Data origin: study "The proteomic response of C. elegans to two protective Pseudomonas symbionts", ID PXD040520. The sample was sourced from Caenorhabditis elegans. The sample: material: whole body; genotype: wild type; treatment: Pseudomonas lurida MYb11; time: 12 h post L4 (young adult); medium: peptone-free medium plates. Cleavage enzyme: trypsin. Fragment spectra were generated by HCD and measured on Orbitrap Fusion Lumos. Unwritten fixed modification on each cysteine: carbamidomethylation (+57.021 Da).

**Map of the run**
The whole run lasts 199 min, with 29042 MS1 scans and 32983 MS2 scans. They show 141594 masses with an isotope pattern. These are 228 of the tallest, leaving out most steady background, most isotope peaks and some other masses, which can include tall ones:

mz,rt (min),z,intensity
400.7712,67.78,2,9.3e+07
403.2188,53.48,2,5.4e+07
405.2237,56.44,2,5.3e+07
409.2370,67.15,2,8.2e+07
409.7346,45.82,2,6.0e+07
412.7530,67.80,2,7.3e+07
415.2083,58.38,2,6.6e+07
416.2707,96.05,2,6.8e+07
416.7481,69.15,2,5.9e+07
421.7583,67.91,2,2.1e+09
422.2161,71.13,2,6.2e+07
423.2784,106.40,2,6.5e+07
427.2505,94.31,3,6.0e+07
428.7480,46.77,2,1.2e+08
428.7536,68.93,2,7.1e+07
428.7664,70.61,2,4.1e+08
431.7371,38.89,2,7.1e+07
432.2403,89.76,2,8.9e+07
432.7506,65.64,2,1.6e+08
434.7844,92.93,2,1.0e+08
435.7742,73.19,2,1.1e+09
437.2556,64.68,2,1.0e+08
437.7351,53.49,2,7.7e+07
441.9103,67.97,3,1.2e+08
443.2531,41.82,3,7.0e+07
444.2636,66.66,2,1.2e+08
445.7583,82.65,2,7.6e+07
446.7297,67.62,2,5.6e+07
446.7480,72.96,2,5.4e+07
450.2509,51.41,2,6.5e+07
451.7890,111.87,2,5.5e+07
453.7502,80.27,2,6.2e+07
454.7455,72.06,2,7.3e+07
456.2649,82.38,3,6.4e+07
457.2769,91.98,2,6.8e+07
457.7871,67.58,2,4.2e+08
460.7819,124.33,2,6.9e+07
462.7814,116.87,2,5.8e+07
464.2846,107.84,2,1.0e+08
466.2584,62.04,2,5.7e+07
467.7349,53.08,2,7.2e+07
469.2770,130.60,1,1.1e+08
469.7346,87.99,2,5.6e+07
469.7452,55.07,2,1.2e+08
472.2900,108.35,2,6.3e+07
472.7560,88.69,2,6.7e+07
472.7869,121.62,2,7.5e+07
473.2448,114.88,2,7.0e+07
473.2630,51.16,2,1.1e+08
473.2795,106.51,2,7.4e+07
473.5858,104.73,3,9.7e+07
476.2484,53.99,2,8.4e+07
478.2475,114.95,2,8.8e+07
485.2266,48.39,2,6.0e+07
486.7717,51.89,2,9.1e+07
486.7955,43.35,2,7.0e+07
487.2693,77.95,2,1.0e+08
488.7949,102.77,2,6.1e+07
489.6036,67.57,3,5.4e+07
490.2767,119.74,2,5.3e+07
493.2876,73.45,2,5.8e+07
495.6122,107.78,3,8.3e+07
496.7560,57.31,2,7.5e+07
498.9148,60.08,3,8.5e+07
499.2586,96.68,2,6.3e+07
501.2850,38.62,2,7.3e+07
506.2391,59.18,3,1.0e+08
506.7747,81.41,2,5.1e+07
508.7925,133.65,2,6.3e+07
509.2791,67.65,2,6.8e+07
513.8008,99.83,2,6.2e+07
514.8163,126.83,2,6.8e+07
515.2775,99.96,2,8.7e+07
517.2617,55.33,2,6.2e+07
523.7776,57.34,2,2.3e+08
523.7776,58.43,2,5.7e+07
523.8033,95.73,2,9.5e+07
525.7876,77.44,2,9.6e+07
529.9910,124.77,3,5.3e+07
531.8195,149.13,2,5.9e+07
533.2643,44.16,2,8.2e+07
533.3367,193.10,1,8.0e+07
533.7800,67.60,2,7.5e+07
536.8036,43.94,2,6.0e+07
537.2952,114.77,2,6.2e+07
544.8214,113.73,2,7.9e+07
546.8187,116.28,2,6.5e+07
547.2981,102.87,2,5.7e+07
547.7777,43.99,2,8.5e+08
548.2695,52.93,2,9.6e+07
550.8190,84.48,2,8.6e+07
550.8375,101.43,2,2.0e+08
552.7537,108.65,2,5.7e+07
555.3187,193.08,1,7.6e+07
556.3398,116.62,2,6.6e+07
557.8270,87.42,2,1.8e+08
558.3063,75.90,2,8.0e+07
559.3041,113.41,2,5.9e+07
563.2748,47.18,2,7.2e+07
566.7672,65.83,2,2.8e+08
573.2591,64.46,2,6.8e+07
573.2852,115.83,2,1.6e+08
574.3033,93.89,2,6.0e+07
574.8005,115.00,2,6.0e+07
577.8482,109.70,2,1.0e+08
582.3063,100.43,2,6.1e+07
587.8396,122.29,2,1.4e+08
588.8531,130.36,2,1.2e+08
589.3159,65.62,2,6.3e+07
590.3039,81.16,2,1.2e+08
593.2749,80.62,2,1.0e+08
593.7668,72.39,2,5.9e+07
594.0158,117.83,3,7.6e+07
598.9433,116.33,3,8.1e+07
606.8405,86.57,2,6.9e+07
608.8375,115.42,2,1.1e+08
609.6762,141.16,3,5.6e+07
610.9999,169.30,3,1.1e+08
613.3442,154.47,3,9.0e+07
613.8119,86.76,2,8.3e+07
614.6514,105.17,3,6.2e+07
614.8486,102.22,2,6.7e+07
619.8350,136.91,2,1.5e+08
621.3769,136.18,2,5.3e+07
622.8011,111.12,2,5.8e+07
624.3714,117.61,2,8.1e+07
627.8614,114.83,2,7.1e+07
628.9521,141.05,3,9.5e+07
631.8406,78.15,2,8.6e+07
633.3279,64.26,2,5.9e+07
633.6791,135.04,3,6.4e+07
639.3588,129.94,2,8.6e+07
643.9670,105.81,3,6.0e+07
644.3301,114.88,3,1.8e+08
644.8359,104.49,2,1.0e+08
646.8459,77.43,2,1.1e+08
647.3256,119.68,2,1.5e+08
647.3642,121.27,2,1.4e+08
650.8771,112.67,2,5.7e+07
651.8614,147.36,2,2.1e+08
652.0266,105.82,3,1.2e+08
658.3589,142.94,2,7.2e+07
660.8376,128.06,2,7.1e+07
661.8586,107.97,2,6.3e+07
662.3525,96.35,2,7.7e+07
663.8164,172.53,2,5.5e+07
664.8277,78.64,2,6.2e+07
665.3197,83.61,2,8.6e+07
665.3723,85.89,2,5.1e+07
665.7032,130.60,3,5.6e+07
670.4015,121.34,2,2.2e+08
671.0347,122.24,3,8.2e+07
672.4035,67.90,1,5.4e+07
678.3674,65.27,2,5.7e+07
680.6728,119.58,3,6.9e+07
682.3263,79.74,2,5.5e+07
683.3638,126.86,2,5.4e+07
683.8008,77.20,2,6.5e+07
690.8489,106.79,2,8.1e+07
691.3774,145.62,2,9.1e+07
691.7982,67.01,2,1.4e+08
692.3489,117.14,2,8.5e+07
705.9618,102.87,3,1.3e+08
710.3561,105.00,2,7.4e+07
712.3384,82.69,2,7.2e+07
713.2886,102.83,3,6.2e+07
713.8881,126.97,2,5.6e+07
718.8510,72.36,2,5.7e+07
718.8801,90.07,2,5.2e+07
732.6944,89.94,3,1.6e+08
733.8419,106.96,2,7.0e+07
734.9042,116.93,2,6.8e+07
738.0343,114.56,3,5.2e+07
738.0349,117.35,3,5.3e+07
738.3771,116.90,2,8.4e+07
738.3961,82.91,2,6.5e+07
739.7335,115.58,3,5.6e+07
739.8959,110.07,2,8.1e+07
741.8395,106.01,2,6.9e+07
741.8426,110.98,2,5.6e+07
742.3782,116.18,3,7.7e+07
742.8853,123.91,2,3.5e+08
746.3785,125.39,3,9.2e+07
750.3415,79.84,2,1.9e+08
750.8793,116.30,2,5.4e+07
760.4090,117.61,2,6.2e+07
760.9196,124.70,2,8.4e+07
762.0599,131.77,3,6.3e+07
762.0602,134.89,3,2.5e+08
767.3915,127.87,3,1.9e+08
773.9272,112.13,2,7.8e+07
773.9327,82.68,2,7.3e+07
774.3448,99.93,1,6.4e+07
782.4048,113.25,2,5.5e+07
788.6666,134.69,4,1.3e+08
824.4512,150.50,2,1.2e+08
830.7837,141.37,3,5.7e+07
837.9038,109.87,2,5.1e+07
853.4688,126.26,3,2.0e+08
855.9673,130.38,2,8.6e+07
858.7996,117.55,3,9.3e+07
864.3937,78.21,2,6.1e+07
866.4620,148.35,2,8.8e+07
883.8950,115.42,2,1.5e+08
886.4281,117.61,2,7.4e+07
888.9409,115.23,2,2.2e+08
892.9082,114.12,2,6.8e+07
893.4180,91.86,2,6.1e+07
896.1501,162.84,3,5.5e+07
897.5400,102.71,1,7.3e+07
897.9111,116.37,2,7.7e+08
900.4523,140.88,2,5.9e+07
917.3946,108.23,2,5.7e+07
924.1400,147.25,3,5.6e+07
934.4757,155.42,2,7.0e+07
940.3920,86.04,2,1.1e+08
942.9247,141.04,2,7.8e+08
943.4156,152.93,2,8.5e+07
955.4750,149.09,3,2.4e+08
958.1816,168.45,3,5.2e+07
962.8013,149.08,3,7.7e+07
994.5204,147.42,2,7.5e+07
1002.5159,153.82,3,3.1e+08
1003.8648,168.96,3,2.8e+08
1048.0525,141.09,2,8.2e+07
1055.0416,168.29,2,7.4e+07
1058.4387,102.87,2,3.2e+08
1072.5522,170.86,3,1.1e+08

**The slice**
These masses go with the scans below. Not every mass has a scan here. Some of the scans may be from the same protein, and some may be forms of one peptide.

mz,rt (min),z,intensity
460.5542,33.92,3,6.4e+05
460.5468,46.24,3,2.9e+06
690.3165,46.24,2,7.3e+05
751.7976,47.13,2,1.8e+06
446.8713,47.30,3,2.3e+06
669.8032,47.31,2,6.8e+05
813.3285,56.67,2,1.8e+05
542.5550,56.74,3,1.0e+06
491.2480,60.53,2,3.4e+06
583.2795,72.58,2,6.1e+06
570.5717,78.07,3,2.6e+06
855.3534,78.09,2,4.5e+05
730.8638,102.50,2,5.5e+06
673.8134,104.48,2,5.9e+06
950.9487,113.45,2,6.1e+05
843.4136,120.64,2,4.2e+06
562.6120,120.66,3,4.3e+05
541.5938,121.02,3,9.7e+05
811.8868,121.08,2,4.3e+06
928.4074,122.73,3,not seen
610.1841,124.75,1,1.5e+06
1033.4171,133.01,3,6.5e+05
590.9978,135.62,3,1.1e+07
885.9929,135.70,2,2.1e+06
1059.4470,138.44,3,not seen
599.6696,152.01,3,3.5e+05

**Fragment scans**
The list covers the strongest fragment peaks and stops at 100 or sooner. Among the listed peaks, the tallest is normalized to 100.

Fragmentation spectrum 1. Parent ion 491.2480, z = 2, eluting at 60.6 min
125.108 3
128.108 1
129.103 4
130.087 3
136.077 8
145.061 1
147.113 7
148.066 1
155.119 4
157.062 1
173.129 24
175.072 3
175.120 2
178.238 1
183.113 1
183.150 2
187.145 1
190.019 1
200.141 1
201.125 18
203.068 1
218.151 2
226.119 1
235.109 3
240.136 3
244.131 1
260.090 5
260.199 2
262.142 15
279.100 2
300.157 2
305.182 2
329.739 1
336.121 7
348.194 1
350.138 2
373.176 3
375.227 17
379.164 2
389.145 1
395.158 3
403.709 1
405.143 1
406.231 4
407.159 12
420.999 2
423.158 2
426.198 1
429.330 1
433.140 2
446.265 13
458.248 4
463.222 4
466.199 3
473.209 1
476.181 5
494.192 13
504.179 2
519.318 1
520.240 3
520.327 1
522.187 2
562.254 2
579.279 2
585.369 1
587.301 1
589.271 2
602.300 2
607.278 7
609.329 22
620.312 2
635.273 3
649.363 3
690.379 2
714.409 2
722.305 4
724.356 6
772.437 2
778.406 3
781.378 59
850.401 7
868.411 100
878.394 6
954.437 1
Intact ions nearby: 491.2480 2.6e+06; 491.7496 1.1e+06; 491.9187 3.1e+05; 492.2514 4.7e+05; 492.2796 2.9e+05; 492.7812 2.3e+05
Ranked matches: {"LSGDYALDK": "99%"}
Source protein: Chitin-binding type-2 domain-containing protein (C39D10.7, Q18529)
Peaks accounted for: 129.103: y1-H2O, 130.087: y1-NH3, 136.077: Imm-Y, 145.061: int SG, 147.113: y1, 173.129: a2, 183.113: b2-H2O, 201.125: b2, 235.109: int YA, 240.136: b3-H2O, 244.131: y2-H2O, 260.090: int SGD, 262.142: y2, 279.100: int DY, 300.157: int ALD, 336.121: int GDY, 348.194: int YAL, 350.138: int DYA, 373.176: b4, 375.227: y3, 407.159: int GDYA, 423.158: int SGDY, 426.198: y8-NH3^2, 446.265: y4, 463.222: int DYAL, 579.279: a6, 589.271: b6-H2O, 607.278: b6, 609.329: y5, 724.356: y6, 781.378: y7, 850.401: y8-H2O, 868.411: y8

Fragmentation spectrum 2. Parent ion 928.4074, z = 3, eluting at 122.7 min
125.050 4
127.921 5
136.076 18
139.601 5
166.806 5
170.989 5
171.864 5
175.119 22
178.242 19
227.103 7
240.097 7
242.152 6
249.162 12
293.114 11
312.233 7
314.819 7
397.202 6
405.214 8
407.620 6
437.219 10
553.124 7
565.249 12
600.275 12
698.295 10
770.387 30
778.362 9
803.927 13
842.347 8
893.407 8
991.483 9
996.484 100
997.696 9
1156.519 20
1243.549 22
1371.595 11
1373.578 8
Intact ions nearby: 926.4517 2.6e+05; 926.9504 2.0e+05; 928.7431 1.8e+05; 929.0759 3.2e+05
Ranked matches: {"YLQCVNNVEYEQSCPEGLYFDR": "99%"}
Source protein: Chitin-binding type-2 domain-containing protein (C39D10.7, Q18529)
Peaks accounted for: 136.076: Imm-Y, 175.119: y1, 227.103: int PE, 242.152: int LQ, 249.162: a2, 293.114: int EY, 405.214: b3, 437.219: y3, 565.249: b4, 600.275: y4, 770.387: y6, 778.362: b6, 991.483: b8, 996.484: y8, 1156.519: y9, 1243.549: y10, 1371.595: y11

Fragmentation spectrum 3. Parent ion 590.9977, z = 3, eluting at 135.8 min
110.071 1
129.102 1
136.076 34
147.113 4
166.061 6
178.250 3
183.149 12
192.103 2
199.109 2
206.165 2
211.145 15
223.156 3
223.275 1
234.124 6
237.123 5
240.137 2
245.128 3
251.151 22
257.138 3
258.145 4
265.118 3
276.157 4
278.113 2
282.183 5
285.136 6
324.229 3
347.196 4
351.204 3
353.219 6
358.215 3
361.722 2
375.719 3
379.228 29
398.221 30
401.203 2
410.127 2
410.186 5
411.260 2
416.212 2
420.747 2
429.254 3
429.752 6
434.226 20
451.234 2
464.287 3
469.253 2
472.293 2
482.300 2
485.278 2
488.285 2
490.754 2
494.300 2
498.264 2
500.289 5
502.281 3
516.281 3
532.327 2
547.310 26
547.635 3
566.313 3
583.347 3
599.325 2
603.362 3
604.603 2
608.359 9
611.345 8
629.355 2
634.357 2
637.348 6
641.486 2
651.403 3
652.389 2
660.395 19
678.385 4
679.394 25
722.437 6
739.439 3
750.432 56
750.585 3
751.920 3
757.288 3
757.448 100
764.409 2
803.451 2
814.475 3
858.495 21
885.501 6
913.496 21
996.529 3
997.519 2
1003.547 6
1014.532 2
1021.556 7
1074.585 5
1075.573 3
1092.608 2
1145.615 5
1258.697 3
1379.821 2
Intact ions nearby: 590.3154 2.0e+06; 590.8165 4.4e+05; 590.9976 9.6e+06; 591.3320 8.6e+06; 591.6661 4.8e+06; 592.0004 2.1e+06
Ranked matches: {"IHFPLAAYTPLISAEK": "99%"}
Source protein: Tubulin alpha-2 chain (tba-2, P34690)
Peaks accounted for: 110.071: Imm-H, 129.102: y1-H2O, 136.076: Imm-Y, 147.113: y1, 183.149: int PL-CO, 199.109: int TP, 211.145: int PL, 223.156: a2, 237.123: int YT-CO, 245.128: int FP, 251.151: b2, 257.138: int HF-CO, 258.145: y2-H2O, 265.118: int YT, 276.157: y2, 282.183: int PLA, 285.136: int HF, 324.229: int PLI, 347.196: y3, 353.219: int PLAA, 358.215: int FPL, 375.719: b7^2, 379.228: y7^2, 398.221: b3, 401.203: int ISAE, 411.260: int PLIS, 416.212: y4-H2O, 420.747: y8-H2O^2, 429.254: int FPLA, 429.752: y8^2, 434.226: y4, 482.300: int PLISA, 502.281: y9-H2O^2, 516.281: int PLAAY, 547.310: y5, 608.359: b5, 611.345: int PLISAE, 651.403: a6, 660.395: y6, 678.385: y13-H2O^2, 679.394: b6, 722.437: a7, 739.439: y7-H2O, 750.432: b7, 751.920: y14-H2O^2, 757.448: y7, 858.495: y8, 885.501: a8, 913.496: b8, 996.529: b9-H2O, 1003.547: y9-H2O, 1021.556: y9, 1074.585: y10-H2O, 1075.573: y10-NH3, 1145.615: y11-H2O, 1258.697: y12-H2O

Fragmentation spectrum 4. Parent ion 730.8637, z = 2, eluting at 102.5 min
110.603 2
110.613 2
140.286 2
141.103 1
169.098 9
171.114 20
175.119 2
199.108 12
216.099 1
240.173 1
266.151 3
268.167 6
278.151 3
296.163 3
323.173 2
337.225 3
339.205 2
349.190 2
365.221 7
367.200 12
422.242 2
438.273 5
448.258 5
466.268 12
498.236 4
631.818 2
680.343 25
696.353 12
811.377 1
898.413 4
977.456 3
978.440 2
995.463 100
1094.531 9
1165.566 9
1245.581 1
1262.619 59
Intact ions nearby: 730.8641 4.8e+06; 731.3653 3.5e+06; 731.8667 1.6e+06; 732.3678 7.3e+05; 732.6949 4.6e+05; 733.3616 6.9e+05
Ranked matches: {"TPPAVPSDFCTIR": "99%"}
Source protein: Chitin-binding type-2 domain-containing protein (C39D10.7, Q18529)
Peaks accounted for: 141.103: int PA-CO, 169.098: int PA, 171.114: a2, 175.119: y1, 199.108: b2, 266.151: int PPA, 268.167: a3, 278.151: b3-H2O, 296.163: b3, 339.205: a4, 349.190: b4-H2O, 365.221: int PPAV, 367.200: b4, 438.273: a5, 448.258: b5-H2O, 466.268: b5, 498.236: y8^2, 631.818: y11^2, 680.343: y12^2, 696.353: y5, 811.377: y6, 898.413: y7, 977.456: y8-H2O, 978.440: y8-NH3, 995.463: y8, 1094.531: y9, 1165.566: y10, 1262.619: y11

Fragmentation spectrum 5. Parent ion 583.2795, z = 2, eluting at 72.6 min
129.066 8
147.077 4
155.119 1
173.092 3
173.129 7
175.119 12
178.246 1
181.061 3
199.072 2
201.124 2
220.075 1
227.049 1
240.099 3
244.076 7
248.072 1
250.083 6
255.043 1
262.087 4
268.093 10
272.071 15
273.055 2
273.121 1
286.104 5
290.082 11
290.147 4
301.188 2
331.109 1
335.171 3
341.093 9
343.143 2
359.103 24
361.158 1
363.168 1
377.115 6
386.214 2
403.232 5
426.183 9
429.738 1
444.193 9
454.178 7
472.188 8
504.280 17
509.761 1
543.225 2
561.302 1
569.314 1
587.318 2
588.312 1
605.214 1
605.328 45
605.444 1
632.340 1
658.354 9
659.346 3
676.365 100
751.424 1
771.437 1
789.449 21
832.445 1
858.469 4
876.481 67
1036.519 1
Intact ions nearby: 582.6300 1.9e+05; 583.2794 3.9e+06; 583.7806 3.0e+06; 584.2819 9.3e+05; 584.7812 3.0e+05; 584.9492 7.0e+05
Ranked matches: {"ECSIATTLDR": "99%"}
Source protein: Chitin-binding type-2 domain-containing protein (C39D10.7, Q18529)
Peaks accounted for: 173.092: int AT, 173.129: int SI-CO, 175.119: y1, 201.124: int SI, 220.075: int CS-CO, 248.072: int CS, 262.087: a2, 272.071: b2-H2O, 273.121: y2-NH3, 290.082: b2, 290.147: y2, 343.143: int CSI-H2O, 359.103: b3-H2O, 361.158: int CSI, 377.115: b3, 403.232: y3, 429.738: y8-H2O^2, 472.188: b4-H2O, 504.280: y4, 543.225: b5-H2O, 587.318: y5-H2O, 605.328: y5, 658.354: y6-H2O, 676.365: y6, 771.437: y7-H2O, 789.449: y7, 858.469: y8-H2O, 876.481: y8, 1036.519: y9

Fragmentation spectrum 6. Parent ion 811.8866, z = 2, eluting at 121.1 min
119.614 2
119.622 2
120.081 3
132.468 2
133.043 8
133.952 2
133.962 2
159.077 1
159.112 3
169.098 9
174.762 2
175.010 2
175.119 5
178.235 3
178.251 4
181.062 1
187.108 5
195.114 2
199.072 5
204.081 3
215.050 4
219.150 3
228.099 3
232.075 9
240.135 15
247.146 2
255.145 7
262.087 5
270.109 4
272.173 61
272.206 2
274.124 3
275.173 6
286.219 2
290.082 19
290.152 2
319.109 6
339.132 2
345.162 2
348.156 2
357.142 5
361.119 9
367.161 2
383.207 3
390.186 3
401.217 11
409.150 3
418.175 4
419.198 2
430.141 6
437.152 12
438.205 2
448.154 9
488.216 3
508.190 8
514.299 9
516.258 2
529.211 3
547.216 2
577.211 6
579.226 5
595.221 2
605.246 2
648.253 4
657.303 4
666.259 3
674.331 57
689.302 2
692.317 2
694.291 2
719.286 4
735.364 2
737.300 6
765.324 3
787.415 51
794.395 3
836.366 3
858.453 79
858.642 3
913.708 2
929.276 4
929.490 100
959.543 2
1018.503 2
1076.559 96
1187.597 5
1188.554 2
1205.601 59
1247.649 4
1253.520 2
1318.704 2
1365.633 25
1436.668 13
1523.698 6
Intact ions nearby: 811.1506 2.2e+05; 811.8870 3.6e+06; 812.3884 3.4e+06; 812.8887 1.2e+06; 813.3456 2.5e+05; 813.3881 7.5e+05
Ranked matches: {"VSACEFAAICLEPR": "99%"}
Source protein: Chitin-binding type-2 domain-containing protein (C39D10.7, Q18529)
Peaks accounted for: 120.081: Imm-F, 133.043: Imm-C(cam), 159.077: int SA, 159.112: a2, 169.098: b2-H2O, 175.119: y1, 187.108: b2, 204.081: int AC-CO, 232.075: int AC, 240.135: b3-H2O, 255.145: y2-NH3, 262.087: int CE-CO, 272.173: y2, 274.124: int IC, 290.082: int CE, 290.152: int FAA, 319.109: int SAC, 345.162: int AIC, 348.156: int EFA, 361.119: int ACE, 383.207: y3-H2O, 401.217: y3, 418.175: b4, 437.152: int CEF, 448.154: int SACE, 508.190: int ACEF, 514.299: y4, 529.211: b5-H2O, 547.216: b5, 657.303: y5-NH3, 674.331: y5, 694.291: b6, 765.324: b7, 787.415: y6, 836.366: b8, 858.453: y7, 929.490: y8, 1076.559: y9, 1187.597: y10-H2O, 1205.601: y10, 1365.633: y11, 1436.668: y12, 1523.698: y13

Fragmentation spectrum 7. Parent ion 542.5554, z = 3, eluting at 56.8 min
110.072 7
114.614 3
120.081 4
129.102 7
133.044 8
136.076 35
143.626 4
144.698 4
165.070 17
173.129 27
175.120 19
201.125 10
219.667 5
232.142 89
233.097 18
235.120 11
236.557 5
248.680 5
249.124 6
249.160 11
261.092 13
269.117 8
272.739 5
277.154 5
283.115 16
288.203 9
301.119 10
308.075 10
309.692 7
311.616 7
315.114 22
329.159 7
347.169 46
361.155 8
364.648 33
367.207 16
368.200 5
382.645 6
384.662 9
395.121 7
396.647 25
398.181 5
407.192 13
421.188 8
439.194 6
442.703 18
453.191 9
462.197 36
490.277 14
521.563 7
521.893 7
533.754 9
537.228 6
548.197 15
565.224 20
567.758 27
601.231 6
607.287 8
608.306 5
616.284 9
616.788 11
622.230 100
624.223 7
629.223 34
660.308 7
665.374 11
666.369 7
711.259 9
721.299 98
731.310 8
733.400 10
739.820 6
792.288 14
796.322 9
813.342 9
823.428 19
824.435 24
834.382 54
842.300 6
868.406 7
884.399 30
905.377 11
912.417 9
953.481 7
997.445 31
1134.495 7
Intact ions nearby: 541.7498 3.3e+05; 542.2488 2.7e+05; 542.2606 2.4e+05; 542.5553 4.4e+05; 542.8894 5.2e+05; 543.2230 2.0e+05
Ranked matches: {"M[+15.9949]CSPHYIVCDN[+0.9840]GR": "99%"}
Source protein: Chitin-binding type-2 domain-containing protein (C39D10.7, Q18529)
Peaks accounted for: 110.072: Imm-H, 133.044: Imm-C(cam), 136.076: Imm-Y, 175.120: y1, 232.142: y2, 235.120: int PH, 249.160: int YI-CO, 277.154: int YI, 308.075: b2, 311.616: y5^2, 315.114: b5^2, 329.159: y3-H2O, 347.169: y3, 361.155: y6^2, 396.647: b6^2, 453.191: b7^2, 462.197: y4, 565.224: b5-CH4SO, 567.758: y9^2, 607.287: y10-H2O^2, 616.284: y10^2, 616.788: y10^2 13C, 622.230: y5, 629.223: b5, 721.299: y6, 731.310: y12-NH3^2, 739.820: y12^2, 792.288: b6, 834.382: y7, 905.377: b7, 997.445: y8, 1134.495: y9

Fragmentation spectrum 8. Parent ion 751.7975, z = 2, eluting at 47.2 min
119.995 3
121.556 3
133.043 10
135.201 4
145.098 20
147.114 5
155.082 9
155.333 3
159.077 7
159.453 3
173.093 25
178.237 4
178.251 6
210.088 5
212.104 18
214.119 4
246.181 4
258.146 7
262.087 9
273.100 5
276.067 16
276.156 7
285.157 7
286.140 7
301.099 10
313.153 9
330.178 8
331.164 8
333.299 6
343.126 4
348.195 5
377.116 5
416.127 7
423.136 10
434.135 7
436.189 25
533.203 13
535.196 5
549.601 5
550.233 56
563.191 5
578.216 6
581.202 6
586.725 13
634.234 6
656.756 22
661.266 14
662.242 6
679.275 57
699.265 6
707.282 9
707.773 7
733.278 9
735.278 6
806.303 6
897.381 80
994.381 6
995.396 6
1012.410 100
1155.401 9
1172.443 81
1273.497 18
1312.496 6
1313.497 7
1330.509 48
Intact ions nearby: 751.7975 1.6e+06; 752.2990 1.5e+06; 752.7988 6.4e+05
Ranked matches: {"ATGTCDFAENCEK": "99%"}
Source protein: Chitin-binding type-2 domain-containing protein (C39D10.7, Q18529)
Peaks accounted for: 133.043: Imm-C(cam), 145.098: a2, 147.114: y1, 155.082: b2-H2O, 159.077: int TG, 173.093: b2, 212.104: b3-H2O, 258.146: y2-H2O, 262.087: int TC, 276.067: int CD, 276.156: y2, 313.153: b4-H2O, 331.164: b4, 377.116: int TCD, 423.136: int CDF, 434.135: int GTCD, 436.189: y3, 533.203: y4-NH3, 550.233: y4, 578.216: y9-NH3^2, 586.725: y9^2, 656.756: y11-H2O^2, 661.266: y5-H2O, 679.275: y5, 707.282: y12-H2O^2, 707.773: y12-NH3^2, 735.278: b7-H2O, 897.381: y7, 1012.410: y8, 1172.443: y9, 1273.497: y10, 1312.496: y11-H2O, 1313.497: y11-NH3, 1330.509: y11

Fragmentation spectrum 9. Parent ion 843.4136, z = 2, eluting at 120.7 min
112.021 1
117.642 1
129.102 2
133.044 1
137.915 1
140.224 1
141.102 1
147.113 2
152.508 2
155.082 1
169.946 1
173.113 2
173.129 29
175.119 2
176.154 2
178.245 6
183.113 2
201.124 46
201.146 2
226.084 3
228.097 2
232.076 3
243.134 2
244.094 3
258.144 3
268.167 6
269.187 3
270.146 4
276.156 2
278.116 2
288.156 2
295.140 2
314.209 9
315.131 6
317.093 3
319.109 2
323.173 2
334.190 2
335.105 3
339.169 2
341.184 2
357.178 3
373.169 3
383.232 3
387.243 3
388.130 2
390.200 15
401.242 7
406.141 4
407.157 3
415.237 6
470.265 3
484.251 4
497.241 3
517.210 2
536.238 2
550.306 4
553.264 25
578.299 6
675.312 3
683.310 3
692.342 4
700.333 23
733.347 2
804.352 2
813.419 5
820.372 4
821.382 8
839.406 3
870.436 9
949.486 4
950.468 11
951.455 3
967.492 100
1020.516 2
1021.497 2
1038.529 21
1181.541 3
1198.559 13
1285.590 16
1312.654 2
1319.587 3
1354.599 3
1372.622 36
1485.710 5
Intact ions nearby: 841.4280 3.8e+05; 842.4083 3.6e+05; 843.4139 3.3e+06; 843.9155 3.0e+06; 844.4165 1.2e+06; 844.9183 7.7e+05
Ranked matches: {"SLISSCAPGLFYNEK": "99%"}
Source protein: Chitin-binding type-2 domain-containing protein (C39D10.7, Q18529)
Peaks accounted for: 129.102: y1-H2O, 133.044: Imm-C(cam), 147.113: y1, 155.082: int PG, 173.129: a2, 183.113: b2-H2O, 201.124: b2, 226.084: int NE-H2O, 232.076: int CA, 244.094: int NE, 258.144: y2-H2O, 268.167: int PGL, 270.146: int ISS-H2O, 276.156: y2, 278.116: int YN, 288.156: int ISS, 314.209: b3, 317.093: int SSC-H2O, 319.109: int SCA, 335.105: int SSC, 373.169: y3-NH3, 383.232: b4-H2O, 390.200: y3, 401.242: b4, 406.141: int SSCA, 407.157: int YNE, 415.237: int PGLF, 470.265: b5-H2O, 484.251: y8^2, 536.238: y4-NH3, 553.264: y4, 578.299: int PGLFY, 683.310: y5-NH3, 692.342: int PGLFYN, 700.333: y5, 813.419: y6, 870.436: y7, 949.486: y8-H2O, 950.468: y8-NH3, 967.492: y8, 1020.516: y9-H2O, 1021.497: y9-NH3, 1038.529: y9, 1181.541: y10-NH3, 1198.559: y10, 1285.590: y11, 1372.622: y12, 1485.710: y13

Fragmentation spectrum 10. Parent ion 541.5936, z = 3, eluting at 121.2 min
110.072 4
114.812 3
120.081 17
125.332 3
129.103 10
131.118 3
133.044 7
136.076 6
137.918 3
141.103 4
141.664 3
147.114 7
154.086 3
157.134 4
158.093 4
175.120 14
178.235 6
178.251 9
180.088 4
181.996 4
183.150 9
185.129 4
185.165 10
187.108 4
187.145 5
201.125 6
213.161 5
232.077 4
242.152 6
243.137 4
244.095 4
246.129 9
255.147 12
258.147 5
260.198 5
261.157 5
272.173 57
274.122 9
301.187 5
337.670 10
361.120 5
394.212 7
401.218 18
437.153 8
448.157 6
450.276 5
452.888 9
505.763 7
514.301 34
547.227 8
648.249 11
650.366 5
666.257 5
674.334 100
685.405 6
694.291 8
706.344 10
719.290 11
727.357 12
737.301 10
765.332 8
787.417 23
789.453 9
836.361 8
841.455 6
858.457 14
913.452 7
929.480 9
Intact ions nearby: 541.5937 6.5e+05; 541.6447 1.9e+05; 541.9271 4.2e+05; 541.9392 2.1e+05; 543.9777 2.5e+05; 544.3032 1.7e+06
The same neutral mass as scan 6, in a different charge state and at about the same time. Shared peaks include that scan's b8, y1, y2, y3, y4, y5, y6 and y7.
Ranked matches: {"VSACEFAAICLEPR": "99%"}
Source protein: Chitin-binding type-2 domain-containing protein (C39D10.7, Q18529)
Peaks accounted for: 120.081: Imm-F, 133.044: Imm-C(cam), 157.134: int AI-CO, 158.093: y1-NH3, 175.120: y1, 185.129: int AI, 187.108: b2, 232.077: int AC, 243.137: int LE, 246.129: int IC-CO, 255.147: y2-NH3, 258.147: b3, 272.173: y2, 274.122: int IC, 337.670: y5^2, 361.120: int ACE, 394.212: y6^2, 401.218: y3, 437.153: int CEF, 514.301: y4, 547.227: b5, 674.334: y5, 694.291: b6, 765.332: b7, 787.417: y6, 836.361: b8, 858.457: y7

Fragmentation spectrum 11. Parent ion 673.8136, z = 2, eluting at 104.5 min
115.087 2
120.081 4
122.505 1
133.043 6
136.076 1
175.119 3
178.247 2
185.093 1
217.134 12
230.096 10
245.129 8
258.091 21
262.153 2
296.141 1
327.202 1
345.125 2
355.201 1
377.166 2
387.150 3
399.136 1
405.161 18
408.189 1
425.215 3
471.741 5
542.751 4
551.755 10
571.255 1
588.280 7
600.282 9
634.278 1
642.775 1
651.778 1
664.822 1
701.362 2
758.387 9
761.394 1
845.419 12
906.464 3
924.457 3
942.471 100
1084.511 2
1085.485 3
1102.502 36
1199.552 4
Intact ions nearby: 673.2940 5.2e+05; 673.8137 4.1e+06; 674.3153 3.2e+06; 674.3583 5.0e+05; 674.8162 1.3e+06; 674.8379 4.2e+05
Ranked matches: {"FPCPSGLYYSR": "99%"}
Source protein: Chitin-binding type-2 domain-containing protein (C39D10.7, Q18529)
Peaks accounted for: 120.081: Imm-F, 133.043: Imm-C(cam), 136.076: Imm-Y, 175.119: y1, 185.093: int PS, 217.134: a2, 230.096: int PC-CO, 245.129: b2, 258.091: int PC, 262.153: y2, 345.125: int CPS, 355.201: int PSGL, 377.166: a3, 387.150: b3-H2O, 405.161: b3, 408.189: y3-NH3, 425.215: y3, 471.741: y8^2, 542.751: y9-H2O^2, 551.755: y9^2, 571.255: y4-NH3, 588.280: y4, 600.282: y10^2, 701.362: y5, 758.387: y6, 845.419: y7, 924.457: y8-H2O, 942.471: y8, 1085.485: b9, 1102.502: y9, 1199.552: y10

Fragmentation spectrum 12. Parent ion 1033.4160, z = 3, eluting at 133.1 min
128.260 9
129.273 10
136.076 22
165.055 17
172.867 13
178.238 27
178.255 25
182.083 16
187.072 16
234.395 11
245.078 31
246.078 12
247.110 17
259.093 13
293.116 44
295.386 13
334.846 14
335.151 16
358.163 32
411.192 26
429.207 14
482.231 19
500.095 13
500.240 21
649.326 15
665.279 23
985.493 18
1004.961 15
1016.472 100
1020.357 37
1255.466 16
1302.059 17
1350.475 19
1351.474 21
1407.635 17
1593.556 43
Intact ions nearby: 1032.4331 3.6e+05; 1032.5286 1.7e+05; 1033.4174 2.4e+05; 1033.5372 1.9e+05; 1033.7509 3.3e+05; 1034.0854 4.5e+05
Ranked matches: {"EDLAALEKDYEEVGADSNEGGEEEGEEY plus a sodium ion in place of a proton (+21.982 Da), site not determined": "40%", "other": "60%"}
Source protein: Tubulin alpha-2 chain (tba-2, P34690), if the peptide is right
Peaks accounted for: 136.076: Imm-Y, 182.083: y1, 187.072: int AD, 245.078: b2, 259.093: int EE, 293.116: y2-H2O, 358.163: b3, 411.192: b4-H2O, 429.207: b4, 482.231: b5-H2O, 500.240: b5, 985.493: b9, 1020.357: y9, 1350.475: y12, 1351.474: y12 13C, 1593.556: y15

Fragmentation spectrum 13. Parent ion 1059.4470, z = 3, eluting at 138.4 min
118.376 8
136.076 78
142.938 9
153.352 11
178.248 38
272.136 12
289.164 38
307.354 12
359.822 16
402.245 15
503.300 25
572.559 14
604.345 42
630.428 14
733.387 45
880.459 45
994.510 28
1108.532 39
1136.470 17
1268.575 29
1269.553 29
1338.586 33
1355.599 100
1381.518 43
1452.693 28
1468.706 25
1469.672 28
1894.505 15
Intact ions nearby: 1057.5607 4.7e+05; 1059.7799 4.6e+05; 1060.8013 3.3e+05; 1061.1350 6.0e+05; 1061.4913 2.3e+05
Ranked matches: {"LEN[+0.9840]GNYGLDCEDYYISCNNFETTINR picked at isotope +1": "75%", "LENGN[+0.9840]YGLDCEDYYISCNNFETTINR picked at isotope +1": "15%"}
Source protein: Chitin-binding type-2 domain-containing protein (C39D10.7, Q18529)
Peaks accounted for (first sequence): 136.076: Imm-Y, 272.136: y2-NH3, 289.164: y2, 402.245: y3, 503.300: y4, 604.345: y5, 733.387: y6, 880.459: y7, 994.510: y8, 1108.532: y9, 1268.575: y10, 1338.586: y11-NH3, 1355.599: y11, 1381.518: b12, 1468.706: y12

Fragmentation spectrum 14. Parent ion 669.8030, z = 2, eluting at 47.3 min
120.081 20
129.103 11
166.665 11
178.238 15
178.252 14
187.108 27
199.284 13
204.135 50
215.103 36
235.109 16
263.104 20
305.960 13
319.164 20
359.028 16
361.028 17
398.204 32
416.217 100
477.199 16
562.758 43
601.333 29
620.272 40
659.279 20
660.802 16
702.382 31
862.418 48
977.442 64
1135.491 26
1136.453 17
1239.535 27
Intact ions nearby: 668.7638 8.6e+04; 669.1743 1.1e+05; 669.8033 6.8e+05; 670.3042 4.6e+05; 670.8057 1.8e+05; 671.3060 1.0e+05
Ranked matches: {"VDFDCTGKPN[+0.9840]GK": "99%"}
Source protein: Chitin-binding type-2 domain-containing protein (C39D10.7, Q18529)
Peaks accounted for: 120.081: Imm-F, 129.103: y1-H2O, 187.108: a2, 204.135: y2, 215.103: b2, 235.109: int DF-CO, 263.104: int DF, 319.164: y3, 398.204: y4-H2O, 416.217: y4, 477.199: b4, 562.758: y10^2, 601.333: y6, 620.272: y11^2, 660.802: parent-H2O^2, 702.382: y7, 862.418: y8, 977.442: y9, 1239.535: y11

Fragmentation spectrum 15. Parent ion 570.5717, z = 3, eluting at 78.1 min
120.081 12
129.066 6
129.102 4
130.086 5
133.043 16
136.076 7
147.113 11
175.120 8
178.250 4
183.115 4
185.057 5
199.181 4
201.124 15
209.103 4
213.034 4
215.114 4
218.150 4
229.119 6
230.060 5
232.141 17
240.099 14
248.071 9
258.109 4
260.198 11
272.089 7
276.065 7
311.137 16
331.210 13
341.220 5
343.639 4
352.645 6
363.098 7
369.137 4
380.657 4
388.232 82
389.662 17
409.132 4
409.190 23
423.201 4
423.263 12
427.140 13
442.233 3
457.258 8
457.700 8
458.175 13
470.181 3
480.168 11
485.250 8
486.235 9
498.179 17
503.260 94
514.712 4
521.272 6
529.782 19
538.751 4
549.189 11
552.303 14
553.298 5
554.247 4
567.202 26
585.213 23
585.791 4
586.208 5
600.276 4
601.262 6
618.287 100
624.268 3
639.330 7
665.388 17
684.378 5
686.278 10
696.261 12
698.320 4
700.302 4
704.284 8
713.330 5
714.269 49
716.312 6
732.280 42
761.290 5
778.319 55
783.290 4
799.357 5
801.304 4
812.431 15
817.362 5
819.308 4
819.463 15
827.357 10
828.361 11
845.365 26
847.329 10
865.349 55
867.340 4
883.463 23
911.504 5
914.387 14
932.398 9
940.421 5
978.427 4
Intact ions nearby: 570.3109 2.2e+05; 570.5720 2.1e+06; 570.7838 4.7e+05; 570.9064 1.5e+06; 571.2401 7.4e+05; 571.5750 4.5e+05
Ranked matches: {"ECHASFLSCDN[+0.9840]GVGR": "99%"}
Source protein: Chitin-binding type-2 domain-containing protein (C39D10.7, Q18529)
Peaks accounted for: 120.081: Imm-F, 133.043: Imm-C(cam), 175.120: y1, 183.115: int LS-H2O, 201.124: int LS, 209.103: int HA, 215.114: y2-NH3, 230.060: int SC-H2O, 232.141: y2, 248.071: int SC, 276.065: int CD, 331.210: y3, 363.098: int SCD, 369.137: int CHA, 380.657: y7-H2O^2, 388.232: y4, 389.662: y7^2, 409.132: b3-H2O, 427.140: b3, 457.700: b8-H2O^2, 470.181: a4, 480.168: b4-H2O, 486.235: y5-NH3, 498.179: b4, 503.260: y5, 554.247: y10-H2O^2, 567.202: b5-H2O, 585.213: b5, 600.276: y6-H2O, 601.262: y6-NH3, 618.287: y6, 704.284: a6, 714.269: b6-H2O, 732.280: b6, 761.290: y7-NH3, 778.319: y7, 827.357: b7-H2O, 845.365: b7, 865.349: y8, 914.387: b8-H2O, 932.398: b8, 978.427: y9

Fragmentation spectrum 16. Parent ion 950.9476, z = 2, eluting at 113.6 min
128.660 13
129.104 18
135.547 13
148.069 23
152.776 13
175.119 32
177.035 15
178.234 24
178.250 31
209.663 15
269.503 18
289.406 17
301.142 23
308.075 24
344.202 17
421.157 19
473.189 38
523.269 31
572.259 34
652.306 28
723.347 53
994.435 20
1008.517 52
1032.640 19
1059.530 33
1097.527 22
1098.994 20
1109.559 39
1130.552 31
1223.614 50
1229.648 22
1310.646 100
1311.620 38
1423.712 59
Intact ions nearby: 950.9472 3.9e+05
Ranked matches: {"AVCM[+15.9949]LSNTTAIAEAW[+3.9949]SR": "85%", "other": "15%"}
Source protein: Tubulin alpha-2 chain (tba-2, P34690)
Peaks accounted for: 175.119: y1, 308.075: int CM[+15.9949], 421.157: int CM[+15.9949]L, 523.269: y4, 652.306: y5, 723.347: y6, 994.435: b9, 1008.517: y9, 1109.559: y10, 1223.614: y11, 1310.646: y12, 1423.712: y13

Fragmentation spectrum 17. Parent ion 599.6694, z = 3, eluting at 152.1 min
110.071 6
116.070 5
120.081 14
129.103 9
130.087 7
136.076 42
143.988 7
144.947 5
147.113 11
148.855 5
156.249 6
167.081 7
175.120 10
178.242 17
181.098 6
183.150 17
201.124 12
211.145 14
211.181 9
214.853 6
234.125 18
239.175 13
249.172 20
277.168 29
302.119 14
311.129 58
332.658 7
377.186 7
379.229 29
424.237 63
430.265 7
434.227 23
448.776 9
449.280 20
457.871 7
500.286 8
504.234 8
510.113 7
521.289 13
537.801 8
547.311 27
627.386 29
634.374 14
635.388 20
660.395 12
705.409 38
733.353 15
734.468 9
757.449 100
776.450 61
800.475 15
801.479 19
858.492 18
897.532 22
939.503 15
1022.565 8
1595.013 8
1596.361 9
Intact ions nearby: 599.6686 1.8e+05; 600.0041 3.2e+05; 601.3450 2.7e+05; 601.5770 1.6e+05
Against scan 3, this peptide measures about 26.02 Da heavier. The peaks in common include that scan's y1, y4, y5, y6, y7, y7^2 and y8. Shifted by that mass: scan 3's b2 to 277.168, b3 to 424.237, b5 to 634.374, b6 to 705.409, b7 to 776.450.
Ranked matches: {"[+26.0157]-IHFPLAAYTPLISAEK": "85%", "other": "15%"}
Source protein: Tubulin alpha-2 chain (tba-2, P34690)
Peaks accounted for: 110.071: Imm-H, 120.081: Imm-F, 129.103: y1-H2O, 130.087: y1-NH3, 136.076: Imm-Y, 147.113: y1, 183.150: int PL-CO, 201.124: int IS, 211.145: int PL, 249.172: a2, 277.168: b2, 379.229: y7^2, 424.237: b3, 434.227: y4, 521.289: b4, 537.801: y10-H2O^2, 547.311: y5, 634.374: b5, 660.395: y6, 705.409: b6, 757.449: y7, 776.450: b7, 858.492: y8

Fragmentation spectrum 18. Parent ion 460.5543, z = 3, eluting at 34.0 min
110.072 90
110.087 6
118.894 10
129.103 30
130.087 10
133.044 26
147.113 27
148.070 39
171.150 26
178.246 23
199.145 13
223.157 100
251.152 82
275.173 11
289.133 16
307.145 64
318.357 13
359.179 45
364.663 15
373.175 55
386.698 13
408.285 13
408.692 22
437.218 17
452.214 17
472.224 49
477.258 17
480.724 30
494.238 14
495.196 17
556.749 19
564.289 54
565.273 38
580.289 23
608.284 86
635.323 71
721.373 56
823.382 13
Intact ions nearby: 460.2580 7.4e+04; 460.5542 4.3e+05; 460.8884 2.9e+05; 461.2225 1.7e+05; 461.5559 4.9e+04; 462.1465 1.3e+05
Ranked matches: {"HLADGNHASGLCK": "99%"}
Source protein: Chitin-binding type-2 domain-containing protein (C39D10.7, Q18529)
Peaks accounted for: 110.072: Imm-H, 129.103: y1-H2O, 130.087: y1-NH3, 133.044: Imm-C(cam), 147.113: y1, 223.157: a2, 251.152: b2, 289.133: y2-H2O, 307.145: y2, 364.663: b7-NH3^2, 373.175: b7^2, 386.698: y7^2, 408.692: b8^2, 437.218: b4, 452.214: b9^2, 472.224: y9^2, 477.258: y4, 480.724: b10^2, 494.238: b5, 556.749: y11-NH3^2, 564.289: y5, 580.289: a6, 608.284: b6, 635.323: y6

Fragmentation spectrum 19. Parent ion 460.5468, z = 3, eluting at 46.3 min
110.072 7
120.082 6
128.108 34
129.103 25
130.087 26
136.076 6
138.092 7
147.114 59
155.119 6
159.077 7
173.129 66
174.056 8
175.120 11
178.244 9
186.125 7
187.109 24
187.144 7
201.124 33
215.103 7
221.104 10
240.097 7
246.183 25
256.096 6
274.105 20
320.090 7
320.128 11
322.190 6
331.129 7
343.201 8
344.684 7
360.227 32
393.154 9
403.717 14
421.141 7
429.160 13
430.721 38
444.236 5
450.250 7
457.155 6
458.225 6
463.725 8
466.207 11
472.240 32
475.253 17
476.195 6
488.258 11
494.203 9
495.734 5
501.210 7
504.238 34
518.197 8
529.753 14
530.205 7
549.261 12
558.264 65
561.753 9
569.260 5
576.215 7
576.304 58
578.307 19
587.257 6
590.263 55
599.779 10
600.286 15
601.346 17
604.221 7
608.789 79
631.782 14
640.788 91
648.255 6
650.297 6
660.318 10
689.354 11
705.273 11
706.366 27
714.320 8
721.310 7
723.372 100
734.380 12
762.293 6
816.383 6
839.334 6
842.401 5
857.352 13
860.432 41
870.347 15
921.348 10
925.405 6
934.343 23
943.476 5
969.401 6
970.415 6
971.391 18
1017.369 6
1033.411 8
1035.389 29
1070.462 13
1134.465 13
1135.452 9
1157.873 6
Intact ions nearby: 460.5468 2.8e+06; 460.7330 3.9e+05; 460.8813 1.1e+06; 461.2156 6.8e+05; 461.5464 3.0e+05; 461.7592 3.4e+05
Ranked matches: {"VTGDM[+15.9949]HFTDNVK": "99%"}
Source protein: Chitin-binding type-2 domain-containing protein (C39D10.7, Q18529)
Peaks accounted for: 110.072: Imm-H, 120.082: Imm-F, 129.103: y1-H2O, 130.087: y1-NH3, 147.114: y1, 159.077: int TG, 173.129: a2, 201.124: b2, 246.183: y2, 256.096: int TGD-H2O, 274.105: int TGD, 331.129: int TDN, 343.201: y3-NH3, 360.227: y3, 421.141: int TGDM[+15.9949], 430.721: y7^2, 457.155: int GDM[+15.9949]H, 458.225: y4-NH3, 472.240: y8-CH4SO^2, 475.253: y4, 501.210: int HFTD, 504.238: y8^2, 529.753: y9-CH4SO^2, 558.264: y10-CH4SO^2, 561.753: y9^2, 576.304: y5, 590.263: y10^2, 608.789: y11-CH4SO^2, 631.782: y11-H2O^2, 640.788: y11^2, 723.372: y6, 860.432: y7, 943.476: y8-CH4SO, 1070.462: b10-CH4SO, 1134.465: b10

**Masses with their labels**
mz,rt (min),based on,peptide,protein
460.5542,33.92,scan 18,HLADGNHASGLCK,C39D10.7
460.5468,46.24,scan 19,VTGDM[+15.9949]HFTDNVK,C39D10.7
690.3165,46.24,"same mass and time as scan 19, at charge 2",VTGDM[+15.9949]HFTDNVK,C39D10.7
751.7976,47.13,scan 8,ATGTCDFAENCEK,C39D10.7
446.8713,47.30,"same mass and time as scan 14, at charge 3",VDFDCTGKPN[+0.9840]GK,C39D10.7
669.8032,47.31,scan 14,VDFDCTGKPN[+0.9840]GK,C39D10.7
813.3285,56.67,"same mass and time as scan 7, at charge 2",M[+15.9949]CSPHYIVCDN[+0.9840]GR,C39D10.7
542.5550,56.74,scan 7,M[+15.9949]CSPHYIVCDN[+0.9840]GR,C39D10.7
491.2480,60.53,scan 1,LSGDYALDK,C39D10.7
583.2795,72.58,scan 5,ECSIATTLDR,C39D10.7
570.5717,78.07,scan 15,ECHASFLSCDN[+0.9840]GVGR,C39D10.7
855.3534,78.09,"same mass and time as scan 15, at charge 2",ECHASFLSCDN[+0.9840]GVGR,C39D10.7
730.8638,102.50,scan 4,TPPAVPSDFCTIR,C39D10.7
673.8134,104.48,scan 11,FPCPSGLYYSR,C39D10.7
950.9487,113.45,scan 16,AVCM[+15.9949]LSNTTAIAEAW[+3.9949]SR,tba-2
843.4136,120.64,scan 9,SLISSCAPGLFYNEK,C39D10.7
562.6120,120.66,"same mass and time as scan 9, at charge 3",SLISSCAPGLFYNEK,C39D10.7
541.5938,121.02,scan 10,VSACEFAAICLEPR,C39D10.7
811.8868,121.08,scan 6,VSACEFAAICLEPR,C39D10.7
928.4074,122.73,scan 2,YLQCVNNVEYEQSCPEGLYFDR,C39D10.7
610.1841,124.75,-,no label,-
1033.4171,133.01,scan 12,EDLAALEKDYEEVGADSNEGGEEEGEEY with a sodium ion in place of a proton (+21.982 Da); the site is not settled (only a guess),"tba-2, if the peptide is right"
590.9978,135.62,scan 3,IHFPLAAYTPLISAEK,tba-2
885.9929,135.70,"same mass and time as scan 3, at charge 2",IHFPLAAYTPLISAEK,tba-2
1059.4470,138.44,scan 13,LEN[+0.9840]GNYGLDCEDYYISCNNFETTINR picked at isotope +1 (uncertain),C39D10.7
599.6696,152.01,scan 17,[+26.0157]-IHFPLAAYTPLISAEK,tba-2

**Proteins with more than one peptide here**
- Scans 1, 2, 4, 5, 6, 7, 8, 9, 10, 11, 13, 14, 15, 18 and 19: 14 peptides of Chitin-binding type-2 domain-containing protein (C39D10.7, Q18529). These scans cover residues 44-65, 102-110, 191-202, 350-364, 378-391, 415-426, 458-470, 562-574, 702-712, 777-802, 900-914, 991-1013 and 1022-1034 of its 1171 residues.
- Scans 3, 16 and 17: 2 peptides of Tubulin alpha-2 chain (tba-2, P34690). These scans cover residues 263-278 and 372-388 of its 448 residues. Scan 12 may belong here too.